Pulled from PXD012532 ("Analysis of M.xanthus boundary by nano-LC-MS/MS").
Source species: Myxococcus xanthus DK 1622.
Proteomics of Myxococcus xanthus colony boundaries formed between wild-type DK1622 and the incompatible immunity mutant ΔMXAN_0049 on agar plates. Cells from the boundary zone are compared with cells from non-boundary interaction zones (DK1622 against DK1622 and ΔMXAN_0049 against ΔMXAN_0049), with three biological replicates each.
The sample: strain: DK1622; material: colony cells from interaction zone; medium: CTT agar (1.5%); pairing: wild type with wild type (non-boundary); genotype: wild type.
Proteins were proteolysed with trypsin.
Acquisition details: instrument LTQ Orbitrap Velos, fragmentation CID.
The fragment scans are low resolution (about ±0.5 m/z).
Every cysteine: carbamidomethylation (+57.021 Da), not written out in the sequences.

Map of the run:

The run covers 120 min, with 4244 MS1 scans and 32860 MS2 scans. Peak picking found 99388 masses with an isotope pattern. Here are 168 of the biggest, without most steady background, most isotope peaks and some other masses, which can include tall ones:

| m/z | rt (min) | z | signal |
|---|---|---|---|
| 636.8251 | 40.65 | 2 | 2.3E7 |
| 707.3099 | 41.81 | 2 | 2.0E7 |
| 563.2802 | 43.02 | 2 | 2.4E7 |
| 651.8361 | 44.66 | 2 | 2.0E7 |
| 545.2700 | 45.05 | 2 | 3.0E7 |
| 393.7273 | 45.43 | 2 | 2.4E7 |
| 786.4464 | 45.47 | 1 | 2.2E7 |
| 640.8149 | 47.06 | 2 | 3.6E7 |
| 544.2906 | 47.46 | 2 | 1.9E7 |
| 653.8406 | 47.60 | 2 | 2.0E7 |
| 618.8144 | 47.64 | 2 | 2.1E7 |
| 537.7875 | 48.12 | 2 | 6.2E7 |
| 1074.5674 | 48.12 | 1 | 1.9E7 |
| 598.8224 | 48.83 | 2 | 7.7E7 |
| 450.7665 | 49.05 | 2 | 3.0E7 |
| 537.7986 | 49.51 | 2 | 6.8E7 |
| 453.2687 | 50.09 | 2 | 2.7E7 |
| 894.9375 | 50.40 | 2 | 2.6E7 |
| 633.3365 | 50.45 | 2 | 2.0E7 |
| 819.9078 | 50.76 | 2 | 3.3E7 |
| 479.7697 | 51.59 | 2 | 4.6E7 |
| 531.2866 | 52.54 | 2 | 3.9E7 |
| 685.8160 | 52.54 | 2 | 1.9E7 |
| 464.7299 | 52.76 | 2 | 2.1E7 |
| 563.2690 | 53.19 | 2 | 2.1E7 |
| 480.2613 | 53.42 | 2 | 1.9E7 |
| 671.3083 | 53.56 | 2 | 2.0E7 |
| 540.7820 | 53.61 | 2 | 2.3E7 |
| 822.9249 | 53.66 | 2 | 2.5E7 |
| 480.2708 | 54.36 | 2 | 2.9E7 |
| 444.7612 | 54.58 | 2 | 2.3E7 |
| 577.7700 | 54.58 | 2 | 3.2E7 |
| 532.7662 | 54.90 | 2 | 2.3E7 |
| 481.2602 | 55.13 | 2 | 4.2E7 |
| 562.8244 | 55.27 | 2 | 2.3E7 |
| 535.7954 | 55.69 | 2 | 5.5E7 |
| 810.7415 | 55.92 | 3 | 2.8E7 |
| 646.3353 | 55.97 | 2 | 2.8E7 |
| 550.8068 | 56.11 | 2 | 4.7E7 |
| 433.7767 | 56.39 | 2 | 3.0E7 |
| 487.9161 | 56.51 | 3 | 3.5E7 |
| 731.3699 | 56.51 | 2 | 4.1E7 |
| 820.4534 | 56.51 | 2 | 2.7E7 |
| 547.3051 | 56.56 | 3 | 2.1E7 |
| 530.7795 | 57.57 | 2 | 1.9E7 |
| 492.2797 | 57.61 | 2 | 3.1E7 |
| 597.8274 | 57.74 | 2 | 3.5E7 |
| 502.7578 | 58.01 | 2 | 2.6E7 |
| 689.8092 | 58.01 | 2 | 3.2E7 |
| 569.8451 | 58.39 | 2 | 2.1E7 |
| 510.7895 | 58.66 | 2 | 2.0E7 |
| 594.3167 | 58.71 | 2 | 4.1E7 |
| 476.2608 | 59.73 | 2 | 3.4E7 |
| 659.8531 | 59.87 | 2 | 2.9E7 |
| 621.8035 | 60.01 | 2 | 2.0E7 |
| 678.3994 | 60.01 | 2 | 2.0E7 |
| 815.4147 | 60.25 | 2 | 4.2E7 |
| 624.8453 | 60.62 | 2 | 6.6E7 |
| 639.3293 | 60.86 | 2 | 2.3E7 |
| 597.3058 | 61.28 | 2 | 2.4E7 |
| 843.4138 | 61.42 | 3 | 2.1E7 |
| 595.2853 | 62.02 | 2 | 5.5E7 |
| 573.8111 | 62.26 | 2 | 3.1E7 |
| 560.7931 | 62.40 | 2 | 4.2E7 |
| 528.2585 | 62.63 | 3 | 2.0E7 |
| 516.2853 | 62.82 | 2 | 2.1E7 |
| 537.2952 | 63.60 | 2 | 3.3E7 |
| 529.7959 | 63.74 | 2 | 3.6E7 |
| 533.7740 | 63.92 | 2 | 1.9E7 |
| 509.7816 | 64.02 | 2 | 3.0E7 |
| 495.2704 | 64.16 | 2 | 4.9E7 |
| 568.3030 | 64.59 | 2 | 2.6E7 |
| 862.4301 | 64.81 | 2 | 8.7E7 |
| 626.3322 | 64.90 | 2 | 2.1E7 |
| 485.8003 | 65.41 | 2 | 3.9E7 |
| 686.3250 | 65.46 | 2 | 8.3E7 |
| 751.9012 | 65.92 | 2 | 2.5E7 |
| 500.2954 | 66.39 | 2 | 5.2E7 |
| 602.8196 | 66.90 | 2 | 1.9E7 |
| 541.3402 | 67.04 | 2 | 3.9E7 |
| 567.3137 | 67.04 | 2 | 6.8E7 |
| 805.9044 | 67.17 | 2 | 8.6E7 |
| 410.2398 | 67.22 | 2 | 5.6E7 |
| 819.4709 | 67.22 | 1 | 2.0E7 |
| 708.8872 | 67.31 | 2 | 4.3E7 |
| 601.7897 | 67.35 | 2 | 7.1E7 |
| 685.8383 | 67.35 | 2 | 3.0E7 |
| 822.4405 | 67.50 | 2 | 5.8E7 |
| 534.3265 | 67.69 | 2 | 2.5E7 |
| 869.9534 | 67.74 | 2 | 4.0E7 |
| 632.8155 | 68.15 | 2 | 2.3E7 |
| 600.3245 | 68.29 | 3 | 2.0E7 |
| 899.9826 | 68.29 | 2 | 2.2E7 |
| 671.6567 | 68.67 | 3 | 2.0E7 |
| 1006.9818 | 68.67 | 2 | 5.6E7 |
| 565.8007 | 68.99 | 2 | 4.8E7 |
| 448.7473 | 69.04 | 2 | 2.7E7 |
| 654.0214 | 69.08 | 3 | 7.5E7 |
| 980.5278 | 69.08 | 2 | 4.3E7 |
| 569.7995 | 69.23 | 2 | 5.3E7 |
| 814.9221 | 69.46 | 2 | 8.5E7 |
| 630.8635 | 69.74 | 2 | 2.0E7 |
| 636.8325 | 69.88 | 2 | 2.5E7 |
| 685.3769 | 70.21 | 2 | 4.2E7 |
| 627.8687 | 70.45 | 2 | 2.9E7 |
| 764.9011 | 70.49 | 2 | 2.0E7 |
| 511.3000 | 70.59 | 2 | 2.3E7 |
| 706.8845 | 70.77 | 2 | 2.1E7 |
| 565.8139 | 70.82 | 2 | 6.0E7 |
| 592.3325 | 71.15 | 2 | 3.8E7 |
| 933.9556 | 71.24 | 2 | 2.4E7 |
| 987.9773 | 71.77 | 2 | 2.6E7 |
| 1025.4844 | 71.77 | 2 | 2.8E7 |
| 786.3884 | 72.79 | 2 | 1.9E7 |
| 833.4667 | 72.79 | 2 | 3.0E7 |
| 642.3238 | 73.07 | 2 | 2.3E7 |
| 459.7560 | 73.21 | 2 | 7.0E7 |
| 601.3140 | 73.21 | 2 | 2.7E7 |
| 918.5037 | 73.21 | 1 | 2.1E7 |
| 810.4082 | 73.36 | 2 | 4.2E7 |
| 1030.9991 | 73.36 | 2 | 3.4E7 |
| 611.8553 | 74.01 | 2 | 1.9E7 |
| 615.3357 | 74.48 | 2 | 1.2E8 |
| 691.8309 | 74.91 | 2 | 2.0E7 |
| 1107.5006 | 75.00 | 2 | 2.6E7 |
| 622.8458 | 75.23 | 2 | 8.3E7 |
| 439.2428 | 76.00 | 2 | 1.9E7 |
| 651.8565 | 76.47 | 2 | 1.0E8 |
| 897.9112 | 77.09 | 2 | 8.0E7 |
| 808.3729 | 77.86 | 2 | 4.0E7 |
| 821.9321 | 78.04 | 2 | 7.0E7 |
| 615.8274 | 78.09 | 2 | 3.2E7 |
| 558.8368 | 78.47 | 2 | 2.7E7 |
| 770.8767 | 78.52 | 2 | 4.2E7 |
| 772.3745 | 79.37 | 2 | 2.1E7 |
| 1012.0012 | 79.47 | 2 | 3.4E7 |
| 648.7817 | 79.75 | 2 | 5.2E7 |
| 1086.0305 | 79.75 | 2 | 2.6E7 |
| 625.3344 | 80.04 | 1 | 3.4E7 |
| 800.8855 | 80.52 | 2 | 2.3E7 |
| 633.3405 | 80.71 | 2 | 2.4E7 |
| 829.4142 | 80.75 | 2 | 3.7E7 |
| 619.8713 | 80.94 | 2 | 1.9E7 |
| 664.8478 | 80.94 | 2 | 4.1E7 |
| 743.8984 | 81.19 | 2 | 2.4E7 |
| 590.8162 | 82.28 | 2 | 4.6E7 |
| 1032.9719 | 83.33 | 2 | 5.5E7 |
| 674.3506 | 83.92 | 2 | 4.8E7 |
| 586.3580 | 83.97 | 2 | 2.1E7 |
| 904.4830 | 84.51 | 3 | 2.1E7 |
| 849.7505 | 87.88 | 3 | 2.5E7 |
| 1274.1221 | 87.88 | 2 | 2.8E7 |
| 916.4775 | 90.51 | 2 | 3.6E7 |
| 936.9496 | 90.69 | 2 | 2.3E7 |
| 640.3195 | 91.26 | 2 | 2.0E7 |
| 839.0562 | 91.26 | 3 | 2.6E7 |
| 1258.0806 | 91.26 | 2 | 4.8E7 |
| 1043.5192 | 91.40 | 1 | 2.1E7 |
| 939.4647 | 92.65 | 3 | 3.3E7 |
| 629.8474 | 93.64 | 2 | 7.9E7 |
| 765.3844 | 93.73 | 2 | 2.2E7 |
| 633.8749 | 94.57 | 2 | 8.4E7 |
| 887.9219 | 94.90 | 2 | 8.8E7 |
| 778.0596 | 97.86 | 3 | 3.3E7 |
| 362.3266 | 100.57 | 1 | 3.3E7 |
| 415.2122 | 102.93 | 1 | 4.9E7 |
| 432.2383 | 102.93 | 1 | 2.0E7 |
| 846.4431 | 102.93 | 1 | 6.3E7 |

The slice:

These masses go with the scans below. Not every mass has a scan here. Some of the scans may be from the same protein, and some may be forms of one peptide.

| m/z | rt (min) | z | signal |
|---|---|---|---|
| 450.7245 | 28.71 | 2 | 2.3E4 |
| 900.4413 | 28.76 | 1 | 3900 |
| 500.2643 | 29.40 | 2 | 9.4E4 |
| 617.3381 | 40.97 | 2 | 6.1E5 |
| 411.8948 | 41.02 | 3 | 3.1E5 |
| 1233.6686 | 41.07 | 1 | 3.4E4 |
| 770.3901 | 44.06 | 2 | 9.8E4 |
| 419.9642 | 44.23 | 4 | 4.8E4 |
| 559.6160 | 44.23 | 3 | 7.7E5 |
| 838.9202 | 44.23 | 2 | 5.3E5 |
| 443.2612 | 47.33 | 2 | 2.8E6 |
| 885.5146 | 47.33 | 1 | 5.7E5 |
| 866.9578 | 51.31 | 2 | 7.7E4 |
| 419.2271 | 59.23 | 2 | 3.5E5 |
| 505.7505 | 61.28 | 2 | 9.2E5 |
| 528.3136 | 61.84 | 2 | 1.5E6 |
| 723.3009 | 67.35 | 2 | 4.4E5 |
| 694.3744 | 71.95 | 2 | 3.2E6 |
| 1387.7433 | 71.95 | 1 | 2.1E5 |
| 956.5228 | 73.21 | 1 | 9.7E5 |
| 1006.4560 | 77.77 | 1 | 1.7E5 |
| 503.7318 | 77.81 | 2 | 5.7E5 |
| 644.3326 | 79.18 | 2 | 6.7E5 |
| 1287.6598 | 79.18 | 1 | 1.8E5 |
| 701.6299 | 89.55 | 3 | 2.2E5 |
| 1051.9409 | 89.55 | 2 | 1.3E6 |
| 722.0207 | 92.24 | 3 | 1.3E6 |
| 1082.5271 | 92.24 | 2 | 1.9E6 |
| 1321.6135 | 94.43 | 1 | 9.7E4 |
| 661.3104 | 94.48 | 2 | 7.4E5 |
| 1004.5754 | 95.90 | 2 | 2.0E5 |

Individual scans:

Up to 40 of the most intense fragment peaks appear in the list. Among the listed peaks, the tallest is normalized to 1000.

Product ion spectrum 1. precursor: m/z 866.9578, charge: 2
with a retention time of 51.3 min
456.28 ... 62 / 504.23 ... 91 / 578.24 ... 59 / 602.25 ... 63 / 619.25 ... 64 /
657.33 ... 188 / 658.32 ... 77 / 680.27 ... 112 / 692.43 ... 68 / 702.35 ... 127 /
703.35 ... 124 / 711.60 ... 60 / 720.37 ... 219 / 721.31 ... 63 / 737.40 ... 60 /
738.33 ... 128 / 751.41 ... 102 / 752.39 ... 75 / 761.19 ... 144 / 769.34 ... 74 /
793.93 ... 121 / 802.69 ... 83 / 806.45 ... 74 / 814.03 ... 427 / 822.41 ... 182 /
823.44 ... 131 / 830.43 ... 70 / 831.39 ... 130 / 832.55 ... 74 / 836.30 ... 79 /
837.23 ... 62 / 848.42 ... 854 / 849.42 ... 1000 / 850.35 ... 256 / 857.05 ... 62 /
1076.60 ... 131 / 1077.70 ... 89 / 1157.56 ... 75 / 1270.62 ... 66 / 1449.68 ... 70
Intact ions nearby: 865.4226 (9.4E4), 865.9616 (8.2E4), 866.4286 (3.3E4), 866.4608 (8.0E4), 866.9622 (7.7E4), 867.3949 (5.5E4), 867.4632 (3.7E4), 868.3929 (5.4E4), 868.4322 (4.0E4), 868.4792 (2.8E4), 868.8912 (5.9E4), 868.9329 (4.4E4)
ID: LVHINAYHQPGVEAGK 70%; something unlisted 30%
From: Glucose-6-phosphate isomerase (pgi, Q1CX51), if the peptide is right
Matched peaks: 657.33 -> y7; 658.32 -> y7 M+1; 692.43 -> y13^2; 761.19 -> y14^2; 793.93 -> b15^2; 1076.60 -> b9; 1077.70 -> b9 M+1; 1270.62 -> y12

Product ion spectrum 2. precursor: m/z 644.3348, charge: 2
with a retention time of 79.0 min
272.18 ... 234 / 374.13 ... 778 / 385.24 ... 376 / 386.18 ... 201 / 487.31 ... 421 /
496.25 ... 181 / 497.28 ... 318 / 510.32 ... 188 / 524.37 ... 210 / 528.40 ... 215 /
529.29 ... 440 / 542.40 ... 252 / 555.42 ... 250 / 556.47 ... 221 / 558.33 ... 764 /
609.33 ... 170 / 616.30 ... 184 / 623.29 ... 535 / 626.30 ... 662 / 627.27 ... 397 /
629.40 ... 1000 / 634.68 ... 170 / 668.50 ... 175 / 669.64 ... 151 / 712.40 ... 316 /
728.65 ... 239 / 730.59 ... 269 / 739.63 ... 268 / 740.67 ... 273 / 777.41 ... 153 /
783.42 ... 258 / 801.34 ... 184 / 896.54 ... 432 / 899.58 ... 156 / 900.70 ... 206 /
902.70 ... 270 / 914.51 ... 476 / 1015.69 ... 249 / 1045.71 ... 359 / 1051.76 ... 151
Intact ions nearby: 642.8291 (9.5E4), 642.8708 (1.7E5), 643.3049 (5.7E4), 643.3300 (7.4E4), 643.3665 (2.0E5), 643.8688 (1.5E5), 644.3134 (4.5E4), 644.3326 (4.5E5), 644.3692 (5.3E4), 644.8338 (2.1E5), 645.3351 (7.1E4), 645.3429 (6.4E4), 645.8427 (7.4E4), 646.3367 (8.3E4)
ID: EITDTVAAIHAF 99%
From: Glucose-6-phosphate isomerase (pgi, Q1CX51)
Matched peaks: 374.13 -> y3; 487.31 -> y4; 542.40 -> b5-18; 558.33 -> y5; 629.40 -> y6; 712.40 -> b7-18; 728.65 -> y7; 730.59 -> b7; 783.42 -> b8-18; 801.34 -> b8; 896.54 -> b9-18; 914.51 -> b9; 1045.71 -> y10; 1051.76 -> b10

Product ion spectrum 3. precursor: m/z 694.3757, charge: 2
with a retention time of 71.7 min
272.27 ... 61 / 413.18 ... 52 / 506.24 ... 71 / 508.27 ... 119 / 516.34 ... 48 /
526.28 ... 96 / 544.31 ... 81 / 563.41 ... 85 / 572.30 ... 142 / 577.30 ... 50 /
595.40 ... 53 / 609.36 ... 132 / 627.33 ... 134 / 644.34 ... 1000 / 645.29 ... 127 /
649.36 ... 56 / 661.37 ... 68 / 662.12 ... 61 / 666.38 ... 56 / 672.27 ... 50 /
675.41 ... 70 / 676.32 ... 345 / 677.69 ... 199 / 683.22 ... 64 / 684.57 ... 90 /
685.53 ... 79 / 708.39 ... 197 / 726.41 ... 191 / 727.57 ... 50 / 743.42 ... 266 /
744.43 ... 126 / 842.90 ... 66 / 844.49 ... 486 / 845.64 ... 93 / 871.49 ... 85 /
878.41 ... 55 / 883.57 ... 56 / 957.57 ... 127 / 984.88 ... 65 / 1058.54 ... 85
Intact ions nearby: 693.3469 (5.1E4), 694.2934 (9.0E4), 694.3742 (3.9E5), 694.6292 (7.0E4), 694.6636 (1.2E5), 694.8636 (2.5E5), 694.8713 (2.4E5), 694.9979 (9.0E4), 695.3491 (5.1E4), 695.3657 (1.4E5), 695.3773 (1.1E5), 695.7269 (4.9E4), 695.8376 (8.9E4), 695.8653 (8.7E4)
ID: ESLTLTVPDVSAR 90%
From: Glucose-6-phosphate isomerase (pgi, Q1CX51)
Matched peaks: 413.18 -> b4-18; 516.34 -> a5; 526.28 -> b5-18; 544.31 -> b5; 577.30 -> y11-18^2; 627.33 -> b6-18 or y6-17; 644.34 -> y6; 726.41 -> b7-18 or y7-17; 743.42 -> y7; 744.43 -> b7; 844.49 -> y8; 845.64 -> y8 M+1; 957.57 -> y9; 1058.54 -> y10

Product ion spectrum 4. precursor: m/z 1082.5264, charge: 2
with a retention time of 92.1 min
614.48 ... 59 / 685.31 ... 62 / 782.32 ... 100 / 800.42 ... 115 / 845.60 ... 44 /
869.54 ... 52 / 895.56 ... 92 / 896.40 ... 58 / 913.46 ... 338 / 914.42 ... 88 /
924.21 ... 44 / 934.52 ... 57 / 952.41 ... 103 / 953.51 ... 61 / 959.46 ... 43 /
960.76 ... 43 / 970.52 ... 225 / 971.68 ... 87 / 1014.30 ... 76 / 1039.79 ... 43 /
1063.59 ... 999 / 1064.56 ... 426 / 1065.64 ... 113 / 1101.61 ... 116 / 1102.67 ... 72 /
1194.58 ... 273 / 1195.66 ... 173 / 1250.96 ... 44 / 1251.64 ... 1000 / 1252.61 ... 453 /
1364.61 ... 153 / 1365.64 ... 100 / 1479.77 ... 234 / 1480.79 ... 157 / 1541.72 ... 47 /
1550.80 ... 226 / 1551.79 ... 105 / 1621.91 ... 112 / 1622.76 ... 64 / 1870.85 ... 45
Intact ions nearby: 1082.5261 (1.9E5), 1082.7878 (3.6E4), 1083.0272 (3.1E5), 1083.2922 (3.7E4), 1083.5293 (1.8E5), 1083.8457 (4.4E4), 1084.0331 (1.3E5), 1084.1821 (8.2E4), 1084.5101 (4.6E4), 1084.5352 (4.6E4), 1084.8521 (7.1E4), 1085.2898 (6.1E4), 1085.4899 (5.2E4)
ID: TAEQLAADIGMPDEVETVFK 90%
From: Glucose-6-phosphate isomerase (pgi, Q1CX51)
Matched peaks: 614.48 -> b6; 685.31 -> b7; 782.32 -> b8-18; 800.42 -> b8; 895.56 -> b9-18; 913.46 -> b9; 914.42 -> b9 M+1; 952.41 -> b10-18; 970.52 -> b10; 971.68 -> b10 M+1; 1063.59 -> y9; 1064.56 -> y9 M+1; 1101.61 -> b11; 1102.67 -> b11 M+1; 1194.58 -> y10; 1195.66 -> y10 M+1; 1251.64 -> y11; 1252.61 -> y11 M+1; 1364.61 -> y12; 1365.64 -> y12 M+1; 1479.77 -> y13; 1480.79 -> y13 M+1; 1541.72 -> b15; 1550.80 -> y14; 1551.79 -> y14 M+1; 1621.91 -> y15; 1622.76 -> y15 M+1; 1870.85 -> b18

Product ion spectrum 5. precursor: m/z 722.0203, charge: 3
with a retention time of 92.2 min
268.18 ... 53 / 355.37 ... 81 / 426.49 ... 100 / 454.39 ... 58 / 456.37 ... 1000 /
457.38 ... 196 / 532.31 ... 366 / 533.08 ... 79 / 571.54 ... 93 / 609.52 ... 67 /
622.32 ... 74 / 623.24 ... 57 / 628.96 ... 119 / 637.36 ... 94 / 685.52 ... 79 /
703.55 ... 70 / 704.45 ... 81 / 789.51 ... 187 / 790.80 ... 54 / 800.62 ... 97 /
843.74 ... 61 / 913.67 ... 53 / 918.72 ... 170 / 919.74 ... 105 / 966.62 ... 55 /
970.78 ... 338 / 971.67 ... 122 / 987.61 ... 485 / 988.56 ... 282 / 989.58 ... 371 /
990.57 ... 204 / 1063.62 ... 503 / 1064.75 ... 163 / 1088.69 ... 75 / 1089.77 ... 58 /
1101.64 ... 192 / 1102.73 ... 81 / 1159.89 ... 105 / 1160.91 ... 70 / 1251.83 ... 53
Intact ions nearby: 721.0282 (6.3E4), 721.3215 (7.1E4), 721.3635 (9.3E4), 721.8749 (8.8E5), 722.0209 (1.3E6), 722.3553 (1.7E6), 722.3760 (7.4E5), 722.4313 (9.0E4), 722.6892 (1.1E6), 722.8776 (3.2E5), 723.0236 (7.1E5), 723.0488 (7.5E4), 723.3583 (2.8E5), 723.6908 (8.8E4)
The same neutral mass as scan 4, in a different charge state and at about the same time. Shared peaks include that scan's b7, b8, b9, b10, b11, y9 and y11.
ID: TAEQLAADIGMPDEVETVFK 90%
From: Glucose-6-phosphate isomerase (pgi, Q1CX51)
Matched peaks: 426.49 -> y7^2; 532.31 -> y9^2; 685.52 -> b7; 704.45 -> y6-18; 800.62 -> b8; 913.67 -> b9; 966.62 -> y8; 970.78 -> b10; 971.67 -> b10 M+1; 987.61 -> y18-18^2; 1063.62 -> y9; 1064.75 -> y9 M+1; 1101.64 -> b11; 1102.73 -> b11 M+1; 1251.83 -> y11

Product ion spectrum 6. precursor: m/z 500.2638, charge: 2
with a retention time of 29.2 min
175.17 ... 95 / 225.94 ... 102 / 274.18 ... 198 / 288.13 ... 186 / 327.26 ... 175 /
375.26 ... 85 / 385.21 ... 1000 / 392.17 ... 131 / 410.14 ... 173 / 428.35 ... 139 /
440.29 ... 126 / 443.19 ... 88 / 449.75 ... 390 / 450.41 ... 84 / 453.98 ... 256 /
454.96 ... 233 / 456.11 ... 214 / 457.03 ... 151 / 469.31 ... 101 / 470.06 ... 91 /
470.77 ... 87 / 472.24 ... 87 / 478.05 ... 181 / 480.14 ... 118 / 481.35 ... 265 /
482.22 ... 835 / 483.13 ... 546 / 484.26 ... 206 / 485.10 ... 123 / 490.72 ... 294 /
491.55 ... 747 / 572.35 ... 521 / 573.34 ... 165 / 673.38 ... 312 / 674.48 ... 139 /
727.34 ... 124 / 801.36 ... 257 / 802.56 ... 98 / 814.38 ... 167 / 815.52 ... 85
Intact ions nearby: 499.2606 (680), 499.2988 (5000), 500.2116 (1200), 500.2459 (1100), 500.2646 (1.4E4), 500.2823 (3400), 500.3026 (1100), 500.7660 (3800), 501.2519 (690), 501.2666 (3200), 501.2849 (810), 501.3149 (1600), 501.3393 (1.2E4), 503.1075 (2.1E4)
ID: TPGATPTQAR 98%
From: Glucose-6-phosphate isomerase (pgi, Q1CX51)
Matched peaks: 175.17 -> y1; 327.26 -> b4; 410.14 -> b5-18; 428.35 -> b5; 449.75 -> y9^2; 491.55 -> precursor-18^2; 572.35 -> y5; 573.34 -> y5 M+1; 673.38 -> y6; 674.48 -> y6 M+1; 801.36 -> y8; 802.56 -> y8 M+1

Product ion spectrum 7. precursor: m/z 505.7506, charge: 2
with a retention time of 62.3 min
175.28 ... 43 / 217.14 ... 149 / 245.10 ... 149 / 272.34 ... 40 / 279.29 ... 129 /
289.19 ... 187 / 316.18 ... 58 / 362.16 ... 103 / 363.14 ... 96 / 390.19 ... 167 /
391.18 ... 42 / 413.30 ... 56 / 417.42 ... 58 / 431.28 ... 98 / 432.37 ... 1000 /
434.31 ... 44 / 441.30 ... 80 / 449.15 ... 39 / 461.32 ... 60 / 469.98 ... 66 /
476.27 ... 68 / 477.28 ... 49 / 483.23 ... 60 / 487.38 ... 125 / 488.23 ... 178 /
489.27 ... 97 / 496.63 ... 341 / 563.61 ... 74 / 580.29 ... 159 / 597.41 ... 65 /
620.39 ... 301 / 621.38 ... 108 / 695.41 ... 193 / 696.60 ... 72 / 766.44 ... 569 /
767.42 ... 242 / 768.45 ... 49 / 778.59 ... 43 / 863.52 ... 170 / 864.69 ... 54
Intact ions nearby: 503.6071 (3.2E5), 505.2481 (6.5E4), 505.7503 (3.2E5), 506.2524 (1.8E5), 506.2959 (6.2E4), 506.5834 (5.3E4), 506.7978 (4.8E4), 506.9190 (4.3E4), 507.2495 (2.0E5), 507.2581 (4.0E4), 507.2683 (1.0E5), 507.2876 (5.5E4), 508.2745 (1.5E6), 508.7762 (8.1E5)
ID: FPADYLER 99%
From: Glucose-6-phosphate isomerase (pgi, Q1CX51)
Matched peaks: 175.28 -> y1; 217.14 -> a2; 245.10 -> b2; 316.18 -> b3; 413.30 -> b4-18; 417.42 -> y3; 431.28 -> b4; 432.37 -> y7^2; 496.63 -> precursor-18^2; 580.29 -> y4; 695.41 -> y5; 696.60 -> y5 M+1; 766.44 -> y6; 767.42 -> y6 M+1; 863.52 -> y7; 864.69 -> y7 M+1

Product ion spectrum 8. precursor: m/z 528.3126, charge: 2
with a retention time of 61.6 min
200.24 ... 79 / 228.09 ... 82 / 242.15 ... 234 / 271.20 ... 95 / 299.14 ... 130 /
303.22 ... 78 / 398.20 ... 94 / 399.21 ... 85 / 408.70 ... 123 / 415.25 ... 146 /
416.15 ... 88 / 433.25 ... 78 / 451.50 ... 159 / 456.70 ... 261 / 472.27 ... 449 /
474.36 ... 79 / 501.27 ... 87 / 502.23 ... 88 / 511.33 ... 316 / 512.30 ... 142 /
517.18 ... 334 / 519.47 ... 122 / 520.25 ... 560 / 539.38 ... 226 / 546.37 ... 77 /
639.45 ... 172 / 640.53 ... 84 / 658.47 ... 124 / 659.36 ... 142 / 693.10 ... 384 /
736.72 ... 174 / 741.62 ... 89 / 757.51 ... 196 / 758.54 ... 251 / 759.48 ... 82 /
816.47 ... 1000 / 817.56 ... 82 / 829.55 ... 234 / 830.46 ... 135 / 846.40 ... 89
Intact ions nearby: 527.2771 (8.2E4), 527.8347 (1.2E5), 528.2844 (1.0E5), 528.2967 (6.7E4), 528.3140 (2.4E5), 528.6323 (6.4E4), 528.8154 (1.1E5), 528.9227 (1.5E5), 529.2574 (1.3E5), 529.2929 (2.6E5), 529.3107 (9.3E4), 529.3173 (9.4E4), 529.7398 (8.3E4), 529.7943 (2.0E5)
ID: AAGVVLELQR 90%
From: Glucose-6-phosphate isomerase (pgi, Q1CX51)
Matched peaks: 200.24 -> b3; 271.20 -> a4; 299.14 -> b4; 303.22 -> y2; 398.20 -> b5; 511.33 -> b6; 512.30 -> b6 M+1; 519.47 -> precursor-18^2; 520.25 -> precursor-17^2; 658.47 -> y5; 757.51 -> y6

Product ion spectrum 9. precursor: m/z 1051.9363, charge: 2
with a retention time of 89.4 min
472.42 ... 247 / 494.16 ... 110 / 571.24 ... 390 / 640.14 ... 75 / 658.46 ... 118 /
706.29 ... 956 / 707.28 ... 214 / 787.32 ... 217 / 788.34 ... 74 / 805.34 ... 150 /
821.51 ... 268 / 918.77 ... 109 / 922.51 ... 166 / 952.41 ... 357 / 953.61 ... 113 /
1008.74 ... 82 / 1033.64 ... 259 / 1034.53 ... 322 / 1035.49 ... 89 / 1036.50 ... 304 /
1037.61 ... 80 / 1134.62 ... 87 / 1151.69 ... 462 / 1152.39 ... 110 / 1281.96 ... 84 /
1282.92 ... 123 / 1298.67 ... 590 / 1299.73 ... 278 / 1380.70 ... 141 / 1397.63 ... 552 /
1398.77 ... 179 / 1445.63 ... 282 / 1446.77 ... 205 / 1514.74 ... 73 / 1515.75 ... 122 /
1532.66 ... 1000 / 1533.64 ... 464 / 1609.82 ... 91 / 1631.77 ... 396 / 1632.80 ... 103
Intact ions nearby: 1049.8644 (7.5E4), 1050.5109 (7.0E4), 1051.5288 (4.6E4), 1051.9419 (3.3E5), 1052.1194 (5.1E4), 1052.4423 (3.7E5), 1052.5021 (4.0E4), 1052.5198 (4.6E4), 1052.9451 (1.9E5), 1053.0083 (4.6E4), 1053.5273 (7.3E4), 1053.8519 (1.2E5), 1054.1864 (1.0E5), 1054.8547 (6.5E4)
ID: DPMQVSFFDNTDPDGFDR 99%
From: Glucose-6-phosphate isomerase (pgi, Q1CX51)
Matched peaks: 472.42 -> b4; 494.16 -> y4; 571.24 -> b5; 640.14 -> b6-18; 658.46 -> b6; 706.29 -> y6; 707.28 -> y6 M+1; 787.32 -> b7-18; 805.34 -> b7; 821.51 -> y7; 922.51 -> y8; 952.41 -> b8; 953.61 -> b8 M+1; 1036.50 -> y9; 1037.61 -> y9 M+1; 1134.62 -> y10-17; 1151.69 -> y10; 1298.67 -> y11; 1299.73 -> y11 M+1; 1380.70 -> b12-17; 1397.63 -> b12; 1398.77 -> b12 M+1; 1445.63 -> y12; 1446.77 -> y12 M+1; 1514.74 -> y13-18; 1515.75 -> y13-17; 1532.66 -> y13; 1533.64 -> y13 M+1; 1609.82 -> b14; 1631.77 -> y14; 1632.80 -> y14 M+1

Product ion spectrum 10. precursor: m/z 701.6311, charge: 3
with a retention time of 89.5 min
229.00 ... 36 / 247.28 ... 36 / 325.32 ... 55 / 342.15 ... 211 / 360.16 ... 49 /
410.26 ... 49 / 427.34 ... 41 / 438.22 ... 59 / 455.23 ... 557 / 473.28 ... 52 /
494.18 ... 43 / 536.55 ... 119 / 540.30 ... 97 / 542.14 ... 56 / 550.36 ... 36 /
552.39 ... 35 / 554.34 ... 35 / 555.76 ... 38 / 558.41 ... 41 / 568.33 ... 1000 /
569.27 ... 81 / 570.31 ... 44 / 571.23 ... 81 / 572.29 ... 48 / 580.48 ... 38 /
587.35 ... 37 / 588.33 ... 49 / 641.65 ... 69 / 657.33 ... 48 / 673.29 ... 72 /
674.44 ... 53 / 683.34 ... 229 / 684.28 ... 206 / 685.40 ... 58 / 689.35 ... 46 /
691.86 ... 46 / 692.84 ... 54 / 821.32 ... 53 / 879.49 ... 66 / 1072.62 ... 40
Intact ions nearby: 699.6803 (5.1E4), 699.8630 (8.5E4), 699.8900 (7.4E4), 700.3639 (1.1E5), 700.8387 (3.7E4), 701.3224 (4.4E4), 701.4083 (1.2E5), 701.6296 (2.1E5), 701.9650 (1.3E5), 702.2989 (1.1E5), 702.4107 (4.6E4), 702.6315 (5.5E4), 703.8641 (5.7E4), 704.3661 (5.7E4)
The same neutral mass as scan 9, at another charge and at about the same time. Recurring here: that scan's b5, y4 and y7.
ID: DPMQVSFFDNTDPDGFDR 60%; something unlisted 40%
From: Glucose-6-phosphate isomerase (pgi, Q1CX51), if the peptide is right
Matched peaks: 455.23 -> b4-17; 494.18 -> y4; 571.23 -> b5; 689.35 -> y6-17; 821.32 -> y7

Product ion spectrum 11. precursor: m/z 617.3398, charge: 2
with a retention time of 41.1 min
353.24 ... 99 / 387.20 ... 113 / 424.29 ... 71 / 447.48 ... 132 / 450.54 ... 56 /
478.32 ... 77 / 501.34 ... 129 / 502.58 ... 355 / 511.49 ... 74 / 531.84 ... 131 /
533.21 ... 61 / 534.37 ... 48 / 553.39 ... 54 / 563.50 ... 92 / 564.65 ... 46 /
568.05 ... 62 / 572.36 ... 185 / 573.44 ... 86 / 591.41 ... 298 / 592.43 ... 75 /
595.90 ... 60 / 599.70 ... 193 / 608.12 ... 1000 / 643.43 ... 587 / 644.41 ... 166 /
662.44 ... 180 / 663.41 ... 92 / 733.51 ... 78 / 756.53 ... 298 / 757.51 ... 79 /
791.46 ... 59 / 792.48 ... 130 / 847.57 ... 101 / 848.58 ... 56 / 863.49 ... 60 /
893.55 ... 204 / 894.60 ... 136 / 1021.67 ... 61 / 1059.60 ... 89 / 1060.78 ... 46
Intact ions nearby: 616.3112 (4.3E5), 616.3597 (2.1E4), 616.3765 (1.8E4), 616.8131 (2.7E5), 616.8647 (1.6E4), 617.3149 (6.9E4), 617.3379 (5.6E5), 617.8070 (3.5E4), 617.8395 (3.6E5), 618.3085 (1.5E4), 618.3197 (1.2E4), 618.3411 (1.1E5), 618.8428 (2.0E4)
ID: VLQHLAANPDR 99%
From: Glucose-6-phosphate isomerase (pgi, Q1CX51)
Matched peaks: 387.20 -> y3; 424.29 -> b8^2; 447.48 -> y8^2; 478.32 -> b4; 501.34 -> y4; 502.58 -> y9-18^2; 511.49 -> y9^2; 568.05 -> y10^2; 572.36 -> y5; 591.41 -> b5; 592.43 -> b5 M+1; 608.12 -> precursor-18^2; 643.43 -> y6; 644.41 -> y6 M+1; 662.44 -> b6; 663.41 -> b6 M+1; 733.51 -> b7; 756.53 -> y7; 757.51 -> y7 M+1; 847.57 -> b8; 848.58 -> b8 M+1; 893.55 -> y8; 894.60 -> y8 M+1; 1021.67 -> y9; 1059.60 -> b10; 1060.78 -> b10 M+1

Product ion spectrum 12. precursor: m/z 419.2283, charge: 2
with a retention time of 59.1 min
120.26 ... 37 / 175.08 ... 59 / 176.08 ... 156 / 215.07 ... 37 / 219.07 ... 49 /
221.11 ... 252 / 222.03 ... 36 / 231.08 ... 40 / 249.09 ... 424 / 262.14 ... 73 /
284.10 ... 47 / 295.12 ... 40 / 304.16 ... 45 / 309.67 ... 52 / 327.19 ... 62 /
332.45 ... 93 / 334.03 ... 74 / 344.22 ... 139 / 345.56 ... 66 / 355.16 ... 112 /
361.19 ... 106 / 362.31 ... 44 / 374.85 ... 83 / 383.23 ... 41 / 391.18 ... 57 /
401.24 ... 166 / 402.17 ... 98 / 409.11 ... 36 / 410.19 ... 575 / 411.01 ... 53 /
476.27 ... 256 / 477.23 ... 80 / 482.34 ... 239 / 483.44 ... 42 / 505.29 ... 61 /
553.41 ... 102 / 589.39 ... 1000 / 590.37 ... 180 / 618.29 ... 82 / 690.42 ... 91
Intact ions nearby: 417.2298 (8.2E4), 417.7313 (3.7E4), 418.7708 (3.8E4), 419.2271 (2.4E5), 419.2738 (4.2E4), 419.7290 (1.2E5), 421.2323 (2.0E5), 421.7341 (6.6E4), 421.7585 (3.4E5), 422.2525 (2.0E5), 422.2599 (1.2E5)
ID: FTLDVSR 99%
From: Glucose-6-phosphate isomerase (pgi, Q1CX51)
Matched peaks: 175.08 -> y1; 221.11 -> a2; 231.08 -> b2-18; 249.09 -> b2; 262.14 -> y2; 295.12 -> y5^2; 344.22 -> b3-18 or y3-17; 361.19 -> y3; 410.19 -> precursor-18^2; 476.27 -> y4; 589.39 -> y5; 590.37 -> y5 M+1; 690.42 -> y6

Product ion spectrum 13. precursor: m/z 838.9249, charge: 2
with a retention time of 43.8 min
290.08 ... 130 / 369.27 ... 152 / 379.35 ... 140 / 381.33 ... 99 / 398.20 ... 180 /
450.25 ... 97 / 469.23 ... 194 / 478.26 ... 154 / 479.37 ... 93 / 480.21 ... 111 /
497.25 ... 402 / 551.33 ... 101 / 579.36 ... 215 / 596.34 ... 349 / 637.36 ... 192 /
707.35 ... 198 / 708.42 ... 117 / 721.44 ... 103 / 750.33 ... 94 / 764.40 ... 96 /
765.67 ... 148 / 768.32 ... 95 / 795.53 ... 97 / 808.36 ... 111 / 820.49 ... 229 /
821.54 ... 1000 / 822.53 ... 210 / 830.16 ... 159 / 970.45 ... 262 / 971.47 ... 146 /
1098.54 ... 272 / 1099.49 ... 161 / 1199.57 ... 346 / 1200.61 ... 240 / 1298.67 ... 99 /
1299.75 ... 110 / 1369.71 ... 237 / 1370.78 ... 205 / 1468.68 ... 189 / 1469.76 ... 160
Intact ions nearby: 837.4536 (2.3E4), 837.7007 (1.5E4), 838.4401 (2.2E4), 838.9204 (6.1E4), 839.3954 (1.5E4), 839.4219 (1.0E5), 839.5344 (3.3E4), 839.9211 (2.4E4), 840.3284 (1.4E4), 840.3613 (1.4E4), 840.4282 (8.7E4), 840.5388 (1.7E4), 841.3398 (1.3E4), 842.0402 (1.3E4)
ID: HAVAVTGAGSELDNHAK 99%
From: Glucose-6-phosphate isomerase (pgi, Q1CX51)
Matched peaks: 290.08 -> b3-18; 379.35 -> b4; 450.25 -> a5; 469.23 -> y4; 478.26 -> b5; 551.33 -> a6; 579.36 -> b6; 707.35 -> b8; 708.42 -> b8 M+1; 764.40 -> b9; 808.36 -> y7-18; 830.16 -> precursor-18^2; 970.45 -> y9; 971.47 -> y9 M+1; 1098.54 -> y11; 1099.49 -> y11 M+1; 1199.57 -> y12; 1200.61 -> y12 M+1; 1298.67 -> y13; 1369.71 -> y14; 1370.78 -> y14 M+1; 1468.68 -> y15; 1469.76 -> y15 M+1

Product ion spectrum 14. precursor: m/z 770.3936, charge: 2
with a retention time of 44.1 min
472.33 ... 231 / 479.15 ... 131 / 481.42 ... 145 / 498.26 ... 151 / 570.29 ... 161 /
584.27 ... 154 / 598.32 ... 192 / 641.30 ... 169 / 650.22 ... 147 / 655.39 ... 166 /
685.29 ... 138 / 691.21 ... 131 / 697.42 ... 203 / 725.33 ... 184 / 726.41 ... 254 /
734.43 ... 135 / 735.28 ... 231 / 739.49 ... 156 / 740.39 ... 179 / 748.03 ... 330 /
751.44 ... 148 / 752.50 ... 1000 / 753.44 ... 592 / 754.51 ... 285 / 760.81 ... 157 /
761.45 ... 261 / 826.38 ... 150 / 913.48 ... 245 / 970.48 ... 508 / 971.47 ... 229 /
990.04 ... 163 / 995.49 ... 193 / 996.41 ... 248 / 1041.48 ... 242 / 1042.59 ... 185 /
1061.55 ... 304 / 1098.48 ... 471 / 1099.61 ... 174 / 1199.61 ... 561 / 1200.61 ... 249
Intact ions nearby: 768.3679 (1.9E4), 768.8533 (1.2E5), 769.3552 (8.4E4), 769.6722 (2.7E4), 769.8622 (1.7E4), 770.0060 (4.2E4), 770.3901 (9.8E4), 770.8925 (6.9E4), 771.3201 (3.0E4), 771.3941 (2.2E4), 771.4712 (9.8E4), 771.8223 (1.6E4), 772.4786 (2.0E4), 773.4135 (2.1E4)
Compared with scan 13, this peptide measures about 137.06 Da lighter. Shared peaks include scan 13's y9, y11 and y12. Shifted by that mass: scan 13's b8 to 570.29 (b7 here).
ID: AVAVTGAGSELDNHAK 99%
From: Glucose-6-phosphate isomerase (pgi, Q1CX51)
Matched peaks: 570.29 -> b7; 584.27 -> y5; 685.29 -> y14^2; 697.42 -> y6; 761.45 -> precursor-18^2; 826.38 -> y7; 913.48 -> y8; 970.48 -> y9; 971.47 -> y9 M+1; 1041.48 -> y10; 1042.59 -> y10 M+1; 1098.48 -> y11; 1099.61 -> y11 M+1; 1199.61 -> y12; 1200.61 -> y12 M+1

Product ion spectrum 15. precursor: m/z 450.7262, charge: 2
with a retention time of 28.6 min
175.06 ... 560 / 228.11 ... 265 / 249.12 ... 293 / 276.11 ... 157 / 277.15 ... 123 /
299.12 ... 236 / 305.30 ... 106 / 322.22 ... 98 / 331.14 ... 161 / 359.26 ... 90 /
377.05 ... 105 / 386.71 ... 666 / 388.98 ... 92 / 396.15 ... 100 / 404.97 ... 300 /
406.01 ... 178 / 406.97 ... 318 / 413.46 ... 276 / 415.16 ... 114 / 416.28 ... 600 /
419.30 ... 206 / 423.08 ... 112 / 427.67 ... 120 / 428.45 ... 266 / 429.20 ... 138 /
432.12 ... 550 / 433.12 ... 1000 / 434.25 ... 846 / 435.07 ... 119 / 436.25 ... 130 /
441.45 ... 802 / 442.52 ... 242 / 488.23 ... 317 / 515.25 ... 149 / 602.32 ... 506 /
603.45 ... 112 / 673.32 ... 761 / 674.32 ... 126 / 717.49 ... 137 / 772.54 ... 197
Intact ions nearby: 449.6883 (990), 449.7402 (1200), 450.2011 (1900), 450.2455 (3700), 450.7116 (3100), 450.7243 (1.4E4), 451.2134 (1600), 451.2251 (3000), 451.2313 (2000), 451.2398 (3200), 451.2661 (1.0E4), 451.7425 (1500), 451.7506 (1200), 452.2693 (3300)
ID: GAVANPDEK 99%
From: Glucose-6-phosphate isomerase (pgi, Q1CX51)
Matched peaks: 228.11 -> b3; 276.11 -> y2; 299.12 -> b4; 386.71 -> y7^2; 396.15 -> b5-17; 441.45 -> precursor-18^2; 488.23 -> y4; 602.32 -> y5; 603.45 -> y5 M+1; 673.32 -> y6; 674.32 -> y6 M+1

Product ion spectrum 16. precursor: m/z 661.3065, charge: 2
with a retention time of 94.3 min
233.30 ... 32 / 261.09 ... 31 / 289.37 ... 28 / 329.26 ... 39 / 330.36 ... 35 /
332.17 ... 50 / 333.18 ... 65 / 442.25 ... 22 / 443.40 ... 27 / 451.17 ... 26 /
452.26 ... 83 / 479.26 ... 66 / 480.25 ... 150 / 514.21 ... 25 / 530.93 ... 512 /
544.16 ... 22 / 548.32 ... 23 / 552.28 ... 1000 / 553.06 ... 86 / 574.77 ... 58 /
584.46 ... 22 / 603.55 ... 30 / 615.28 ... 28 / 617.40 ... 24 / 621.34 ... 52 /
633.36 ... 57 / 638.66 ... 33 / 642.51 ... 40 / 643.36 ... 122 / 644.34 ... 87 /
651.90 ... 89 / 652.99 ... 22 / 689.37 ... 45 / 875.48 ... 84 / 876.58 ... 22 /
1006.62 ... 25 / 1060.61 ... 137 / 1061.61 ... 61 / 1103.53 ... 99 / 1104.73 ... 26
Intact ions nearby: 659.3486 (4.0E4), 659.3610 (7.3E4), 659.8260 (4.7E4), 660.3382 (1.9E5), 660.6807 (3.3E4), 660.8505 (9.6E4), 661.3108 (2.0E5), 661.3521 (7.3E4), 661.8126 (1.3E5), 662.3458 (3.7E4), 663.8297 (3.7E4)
ID: AFPMWDWVGGR 99%
From: Glucose-6-phosphate isomerase (pgi, Q1CX51)
Matched peaks: 552.28 -> y9^2; 615.28 -> b5-18; 633.36 -> b5; 689.37 -> y6; 875.48 -> y7; 876.58 -> y7 M+1; 1006.62 -> y8; 1103.53 -> y9; 1104.73 -> y9 M+1

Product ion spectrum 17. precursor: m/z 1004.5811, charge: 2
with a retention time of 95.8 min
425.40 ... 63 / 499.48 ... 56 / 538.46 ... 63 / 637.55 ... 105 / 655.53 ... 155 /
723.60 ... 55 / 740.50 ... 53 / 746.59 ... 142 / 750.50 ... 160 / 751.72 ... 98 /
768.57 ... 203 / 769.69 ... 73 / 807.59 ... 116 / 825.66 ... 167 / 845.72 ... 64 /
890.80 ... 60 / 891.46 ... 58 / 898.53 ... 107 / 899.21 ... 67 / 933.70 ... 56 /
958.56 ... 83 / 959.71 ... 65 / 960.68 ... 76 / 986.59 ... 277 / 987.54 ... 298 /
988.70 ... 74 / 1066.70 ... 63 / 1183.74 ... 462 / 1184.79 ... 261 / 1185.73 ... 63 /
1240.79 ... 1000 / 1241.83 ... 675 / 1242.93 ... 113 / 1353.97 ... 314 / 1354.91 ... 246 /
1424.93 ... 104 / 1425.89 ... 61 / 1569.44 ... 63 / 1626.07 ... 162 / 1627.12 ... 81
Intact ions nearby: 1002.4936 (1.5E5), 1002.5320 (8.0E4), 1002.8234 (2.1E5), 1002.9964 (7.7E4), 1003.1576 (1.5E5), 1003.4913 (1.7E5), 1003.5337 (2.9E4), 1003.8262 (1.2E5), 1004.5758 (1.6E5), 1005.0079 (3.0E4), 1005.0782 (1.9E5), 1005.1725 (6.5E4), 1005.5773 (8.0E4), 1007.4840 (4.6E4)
ID: IVGIGGSALGPQLVADALGTAK 90%
From: Glucose-6-phosphate isomerase (pgi, Q1CX51)
Matched peaks: 637.55 -> b8-18; 655.53 -> b8; 740.50 -> a9; 746.59 -> y8; 750.50 -> b9-18; 768.57 -> b9; 769.69 -> b9 M+1; 807.59 -> b10-18; 825.66 -> b10; 845.72 -> y9; 898.53 -> y20^2; 958.56 -> y10; 959.71 -> y10 M+1; 1183.74 -> y12; 1184.79 -> y12 M+1; 1240.79 -> y13; 1241.83 -> y13 M+1; 1353.97 -> y14; 1354.91 -> y14 M+1; 1424.93 -> y15; 1425.89 -> y15 M+1; 1626.07 -> y18; 1627.12 -> y18 M+1

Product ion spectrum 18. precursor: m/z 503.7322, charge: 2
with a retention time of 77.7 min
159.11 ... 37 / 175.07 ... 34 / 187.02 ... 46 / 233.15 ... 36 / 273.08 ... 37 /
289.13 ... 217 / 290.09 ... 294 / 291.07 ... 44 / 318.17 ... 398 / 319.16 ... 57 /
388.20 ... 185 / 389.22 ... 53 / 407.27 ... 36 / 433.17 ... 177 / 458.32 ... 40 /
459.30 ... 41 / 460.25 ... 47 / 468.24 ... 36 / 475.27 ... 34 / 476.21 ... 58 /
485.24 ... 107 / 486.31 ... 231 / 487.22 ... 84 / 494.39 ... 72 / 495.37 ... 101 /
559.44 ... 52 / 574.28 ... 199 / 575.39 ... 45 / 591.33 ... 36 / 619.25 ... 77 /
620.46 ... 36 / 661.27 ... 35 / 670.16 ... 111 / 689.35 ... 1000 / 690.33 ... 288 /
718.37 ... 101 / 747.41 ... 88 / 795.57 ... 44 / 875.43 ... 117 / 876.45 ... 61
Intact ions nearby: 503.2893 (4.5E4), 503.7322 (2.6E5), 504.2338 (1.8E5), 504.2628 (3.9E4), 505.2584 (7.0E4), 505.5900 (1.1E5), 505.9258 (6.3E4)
Compared with scan 16, this peptide measures about 315.15 Da lighter. The peaks in common include that scan's y6 and y7. Shifted by that mass: scan 16's b5 to 318.17 (b2 here).
ID: MWDWVGGR 99%
From: Glucose-6-phosphate isomerase (pgi, Q1CX51)
Matched peaks: 159.11 -> imm(W); 175.07 -> y1; 289.13 -> y3; 290.09 -> a2; 318.17 -> b2; 388.20 -> y4; 389.22 -> y4 M+1; 433.17 -> b3; 574.28 -> y5; 575.39 -> y5 M+1; 591.33 -> a4; 619.25 -> b4; 689.35 -> y6; 690.33 -> y6 M+1; 718.37 -> b5; 875.43 -> y7; 876.45 -> y7 M+1

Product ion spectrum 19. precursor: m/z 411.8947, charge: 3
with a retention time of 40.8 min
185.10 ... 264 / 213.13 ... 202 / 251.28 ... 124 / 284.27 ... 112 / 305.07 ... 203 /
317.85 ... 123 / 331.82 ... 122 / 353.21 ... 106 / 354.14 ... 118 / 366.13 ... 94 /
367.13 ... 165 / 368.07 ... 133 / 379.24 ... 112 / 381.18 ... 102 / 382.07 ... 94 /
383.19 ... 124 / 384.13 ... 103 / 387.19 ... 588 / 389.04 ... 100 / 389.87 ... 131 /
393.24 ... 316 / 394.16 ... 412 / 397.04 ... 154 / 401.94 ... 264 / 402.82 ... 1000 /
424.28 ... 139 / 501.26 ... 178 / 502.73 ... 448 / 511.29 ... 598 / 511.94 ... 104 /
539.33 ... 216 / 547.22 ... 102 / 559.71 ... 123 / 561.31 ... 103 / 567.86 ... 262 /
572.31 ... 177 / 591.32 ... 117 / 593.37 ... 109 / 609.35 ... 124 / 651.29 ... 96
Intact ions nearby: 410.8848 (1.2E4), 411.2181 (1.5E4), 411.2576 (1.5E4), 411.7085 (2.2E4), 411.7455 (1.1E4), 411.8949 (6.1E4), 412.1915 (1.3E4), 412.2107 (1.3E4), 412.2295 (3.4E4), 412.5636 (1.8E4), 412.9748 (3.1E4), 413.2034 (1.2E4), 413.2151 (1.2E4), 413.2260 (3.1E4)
The same neutral mass as scan 11, in a different charge state and at about the same time. The peaks in common include that scan's b5, b8^2, y3, y4, y5, y9^2 and y10^2.
ID: VLQHLAANPDR 99%
From: Glucose-6-phosphate isomerase (pgi, Q1CX51)
Matched peaks: 213.13 -> b2; 251.28 -> y4^2; 331.82 -> b6^2; 387.19 -> y3; 424.28 -> b8^2; 501.26 -> y4; 511.29 -> y9^2; 567.86 -> y10^2; 572.31 -> y5; 591.32 -> b5

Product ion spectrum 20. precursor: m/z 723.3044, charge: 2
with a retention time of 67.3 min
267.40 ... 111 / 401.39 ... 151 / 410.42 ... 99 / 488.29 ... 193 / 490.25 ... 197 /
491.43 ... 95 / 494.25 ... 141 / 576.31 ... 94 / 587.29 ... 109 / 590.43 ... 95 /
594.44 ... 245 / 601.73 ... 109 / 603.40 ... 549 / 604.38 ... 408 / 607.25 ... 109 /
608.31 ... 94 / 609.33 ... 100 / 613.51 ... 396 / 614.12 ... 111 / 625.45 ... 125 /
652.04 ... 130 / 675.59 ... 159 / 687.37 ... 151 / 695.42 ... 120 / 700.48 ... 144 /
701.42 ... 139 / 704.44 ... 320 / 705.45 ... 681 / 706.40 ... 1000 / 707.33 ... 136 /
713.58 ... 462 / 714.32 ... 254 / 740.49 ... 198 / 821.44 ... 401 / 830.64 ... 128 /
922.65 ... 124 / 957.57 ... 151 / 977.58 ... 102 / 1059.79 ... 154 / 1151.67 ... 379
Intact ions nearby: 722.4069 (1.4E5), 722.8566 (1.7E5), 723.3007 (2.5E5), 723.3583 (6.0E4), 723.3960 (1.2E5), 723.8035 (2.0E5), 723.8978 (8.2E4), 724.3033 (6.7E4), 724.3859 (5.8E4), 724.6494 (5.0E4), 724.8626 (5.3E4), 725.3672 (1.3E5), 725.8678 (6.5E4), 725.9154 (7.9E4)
Against scan 9, the neutral mass is about 657.26 Da lighter. Shared peaks include scan 9's y4, y6, y7, y8 and y10. Shifted by that mass: that scan's b12 to 740.49 (b6 here).
ID: FFDNTDPDGFDR 99%
From: Glucose-6-phosphate isomerase (pgi, Q1CX51)
Matched peaks: 267.40 -> a2; 410.42 -> b3; 494.25 -> y4; 576.31 -> y10^2; 607.25 -> b5-18; 609.33 -> y5; 625.45 -> b5; 706.40 -> y6; 707.33 -> y6 M+1; 714.32 -> precursor-18^2; 740.49 -> b6; 821.44 -> y7; 922.65 -> y8; 1151.67 -> y10

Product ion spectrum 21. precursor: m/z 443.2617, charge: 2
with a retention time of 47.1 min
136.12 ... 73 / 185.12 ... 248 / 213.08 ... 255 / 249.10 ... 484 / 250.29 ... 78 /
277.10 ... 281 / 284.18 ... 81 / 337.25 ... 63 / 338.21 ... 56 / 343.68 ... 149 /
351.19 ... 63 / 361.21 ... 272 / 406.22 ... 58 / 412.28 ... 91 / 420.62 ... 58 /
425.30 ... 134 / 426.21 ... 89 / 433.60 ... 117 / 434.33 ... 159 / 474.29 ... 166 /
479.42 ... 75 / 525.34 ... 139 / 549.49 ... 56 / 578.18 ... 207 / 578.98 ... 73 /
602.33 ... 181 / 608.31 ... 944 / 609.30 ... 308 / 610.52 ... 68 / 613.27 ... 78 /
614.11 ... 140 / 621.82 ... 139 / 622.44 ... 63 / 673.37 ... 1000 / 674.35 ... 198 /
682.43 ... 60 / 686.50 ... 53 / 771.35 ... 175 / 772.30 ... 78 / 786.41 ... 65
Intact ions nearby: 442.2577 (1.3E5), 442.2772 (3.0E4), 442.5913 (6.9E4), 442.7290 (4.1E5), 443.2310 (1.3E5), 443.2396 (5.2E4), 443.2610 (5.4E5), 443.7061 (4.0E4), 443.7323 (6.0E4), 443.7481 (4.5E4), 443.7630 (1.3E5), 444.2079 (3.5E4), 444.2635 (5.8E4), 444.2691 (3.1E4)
ID: VLAQLGER 99%
From: Glucose-6-phosphate isomerase (pgi, Q1CX51)
Matched peaks: 185.12 -> a2; 213.08 -> b2; 284.18 -> b3; 337.25 -> y6^2; 361.21 -> y3; 412.28 -> b4; 434.33 -> precursor-18^2; 474.29 -> y4; 525.34 -> b5; 602.33 -> y5; 673.37 -> y6; 674.35 -> y6 M+1; 786.41 -> y7

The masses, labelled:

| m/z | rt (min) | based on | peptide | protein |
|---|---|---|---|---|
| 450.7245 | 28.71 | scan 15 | GAVANPDEK | pgi |
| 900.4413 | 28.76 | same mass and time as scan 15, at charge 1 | GAVANPDEK | pgi |
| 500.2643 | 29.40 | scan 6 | TPGATPTQAR | pgi |
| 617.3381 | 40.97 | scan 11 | VLQHLAANPDR | pgi |
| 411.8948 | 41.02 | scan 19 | VLQHLAANPDR | pgi |
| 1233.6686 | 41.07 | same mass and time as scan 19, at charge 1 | VLQHLAANPDR | pgi |
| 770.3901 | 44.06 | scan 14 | AVAVTGAGSELDNHAK | pgi |
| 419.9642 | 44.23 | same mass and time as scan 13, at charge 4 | HAVAVTGAGSELDNHAK | pgi |
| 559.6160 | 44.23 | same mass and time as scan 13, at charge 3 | HAVAVTGAGSELDNHAK | pgi |
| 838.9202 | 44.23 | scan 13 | HAVAVTGAGSELDNHAK | pgi |
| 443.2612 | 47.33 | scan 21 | VLAQLGER | pgi |
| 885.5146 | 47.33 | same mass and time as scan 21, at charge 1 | VLAQLGER | pgi |
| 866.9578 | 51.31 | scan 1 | LVHINAYHQPGVEAGK (uncertain) | pgi, if the peptide is right |
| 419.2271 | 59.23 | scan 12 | FTLDVSR | pgi |
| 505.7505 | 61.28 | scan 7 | FPADYLER | pgi |
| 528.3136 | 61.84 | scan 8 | AAGVVLELQR | pgi |
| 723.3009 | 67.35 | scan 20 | FFDNTDPDGFDR | pgi |
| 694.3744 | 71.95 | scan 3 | ESLTLTVPDVSAR | pgi |
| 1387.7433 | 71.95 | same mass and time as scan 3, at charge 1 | ESLTLTVPDVSAR | pgi |
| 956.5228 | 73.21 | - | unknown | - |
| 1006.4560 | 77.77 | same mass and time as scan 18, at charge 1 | MWDWVGGR | pgi |
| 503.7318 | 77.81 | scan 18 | MWDWVGGR | pgi |
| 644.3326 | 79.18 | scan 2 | EITDTVAAIHAF | pgi |
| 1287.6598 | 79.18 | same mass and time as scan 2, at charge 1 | EITDTVAAIHAF | pgi |
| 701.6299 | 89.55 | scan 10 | DPMQVSFFDNTDPDGFDR (uncertain) | pgi, if the peptide is right |
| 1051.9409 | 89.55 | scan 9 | DPMQVSFFDNTDPDGFDR | pgi |
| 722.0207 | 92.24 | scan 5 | TAEQLAADIGMPDEVETVFK | pgi |
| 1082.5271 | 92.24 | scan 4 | TAEQLAADIGMPDEVETVFK | pgi |
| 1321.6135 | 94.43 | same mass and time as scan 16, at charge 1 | AFPMWDWVGGR | pgi |
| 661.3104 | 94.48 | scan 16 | AFPMWDWVGGR | pgi |
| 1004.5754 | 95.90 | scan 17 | IVGIGGSALGPQLVADALGTAK | pgi |

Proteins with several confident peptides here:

- Scans 2, 3, 4, 5, 6, 7, 8, 9, 11, 12, 13, 14, 15, 16, 17, 18, 19, 20 and 21: 17 peptides of Glucose-6-phosphate isomerase (pgi, Q1CX51). These scans cover residues 22-28, 31-38, 56-64, 86-97, 119-166, 205-221, 228-238, 409-421, 457-466, 481-511 and 516-525 of its 529 residues. Scans 1 and 10 may belong here too.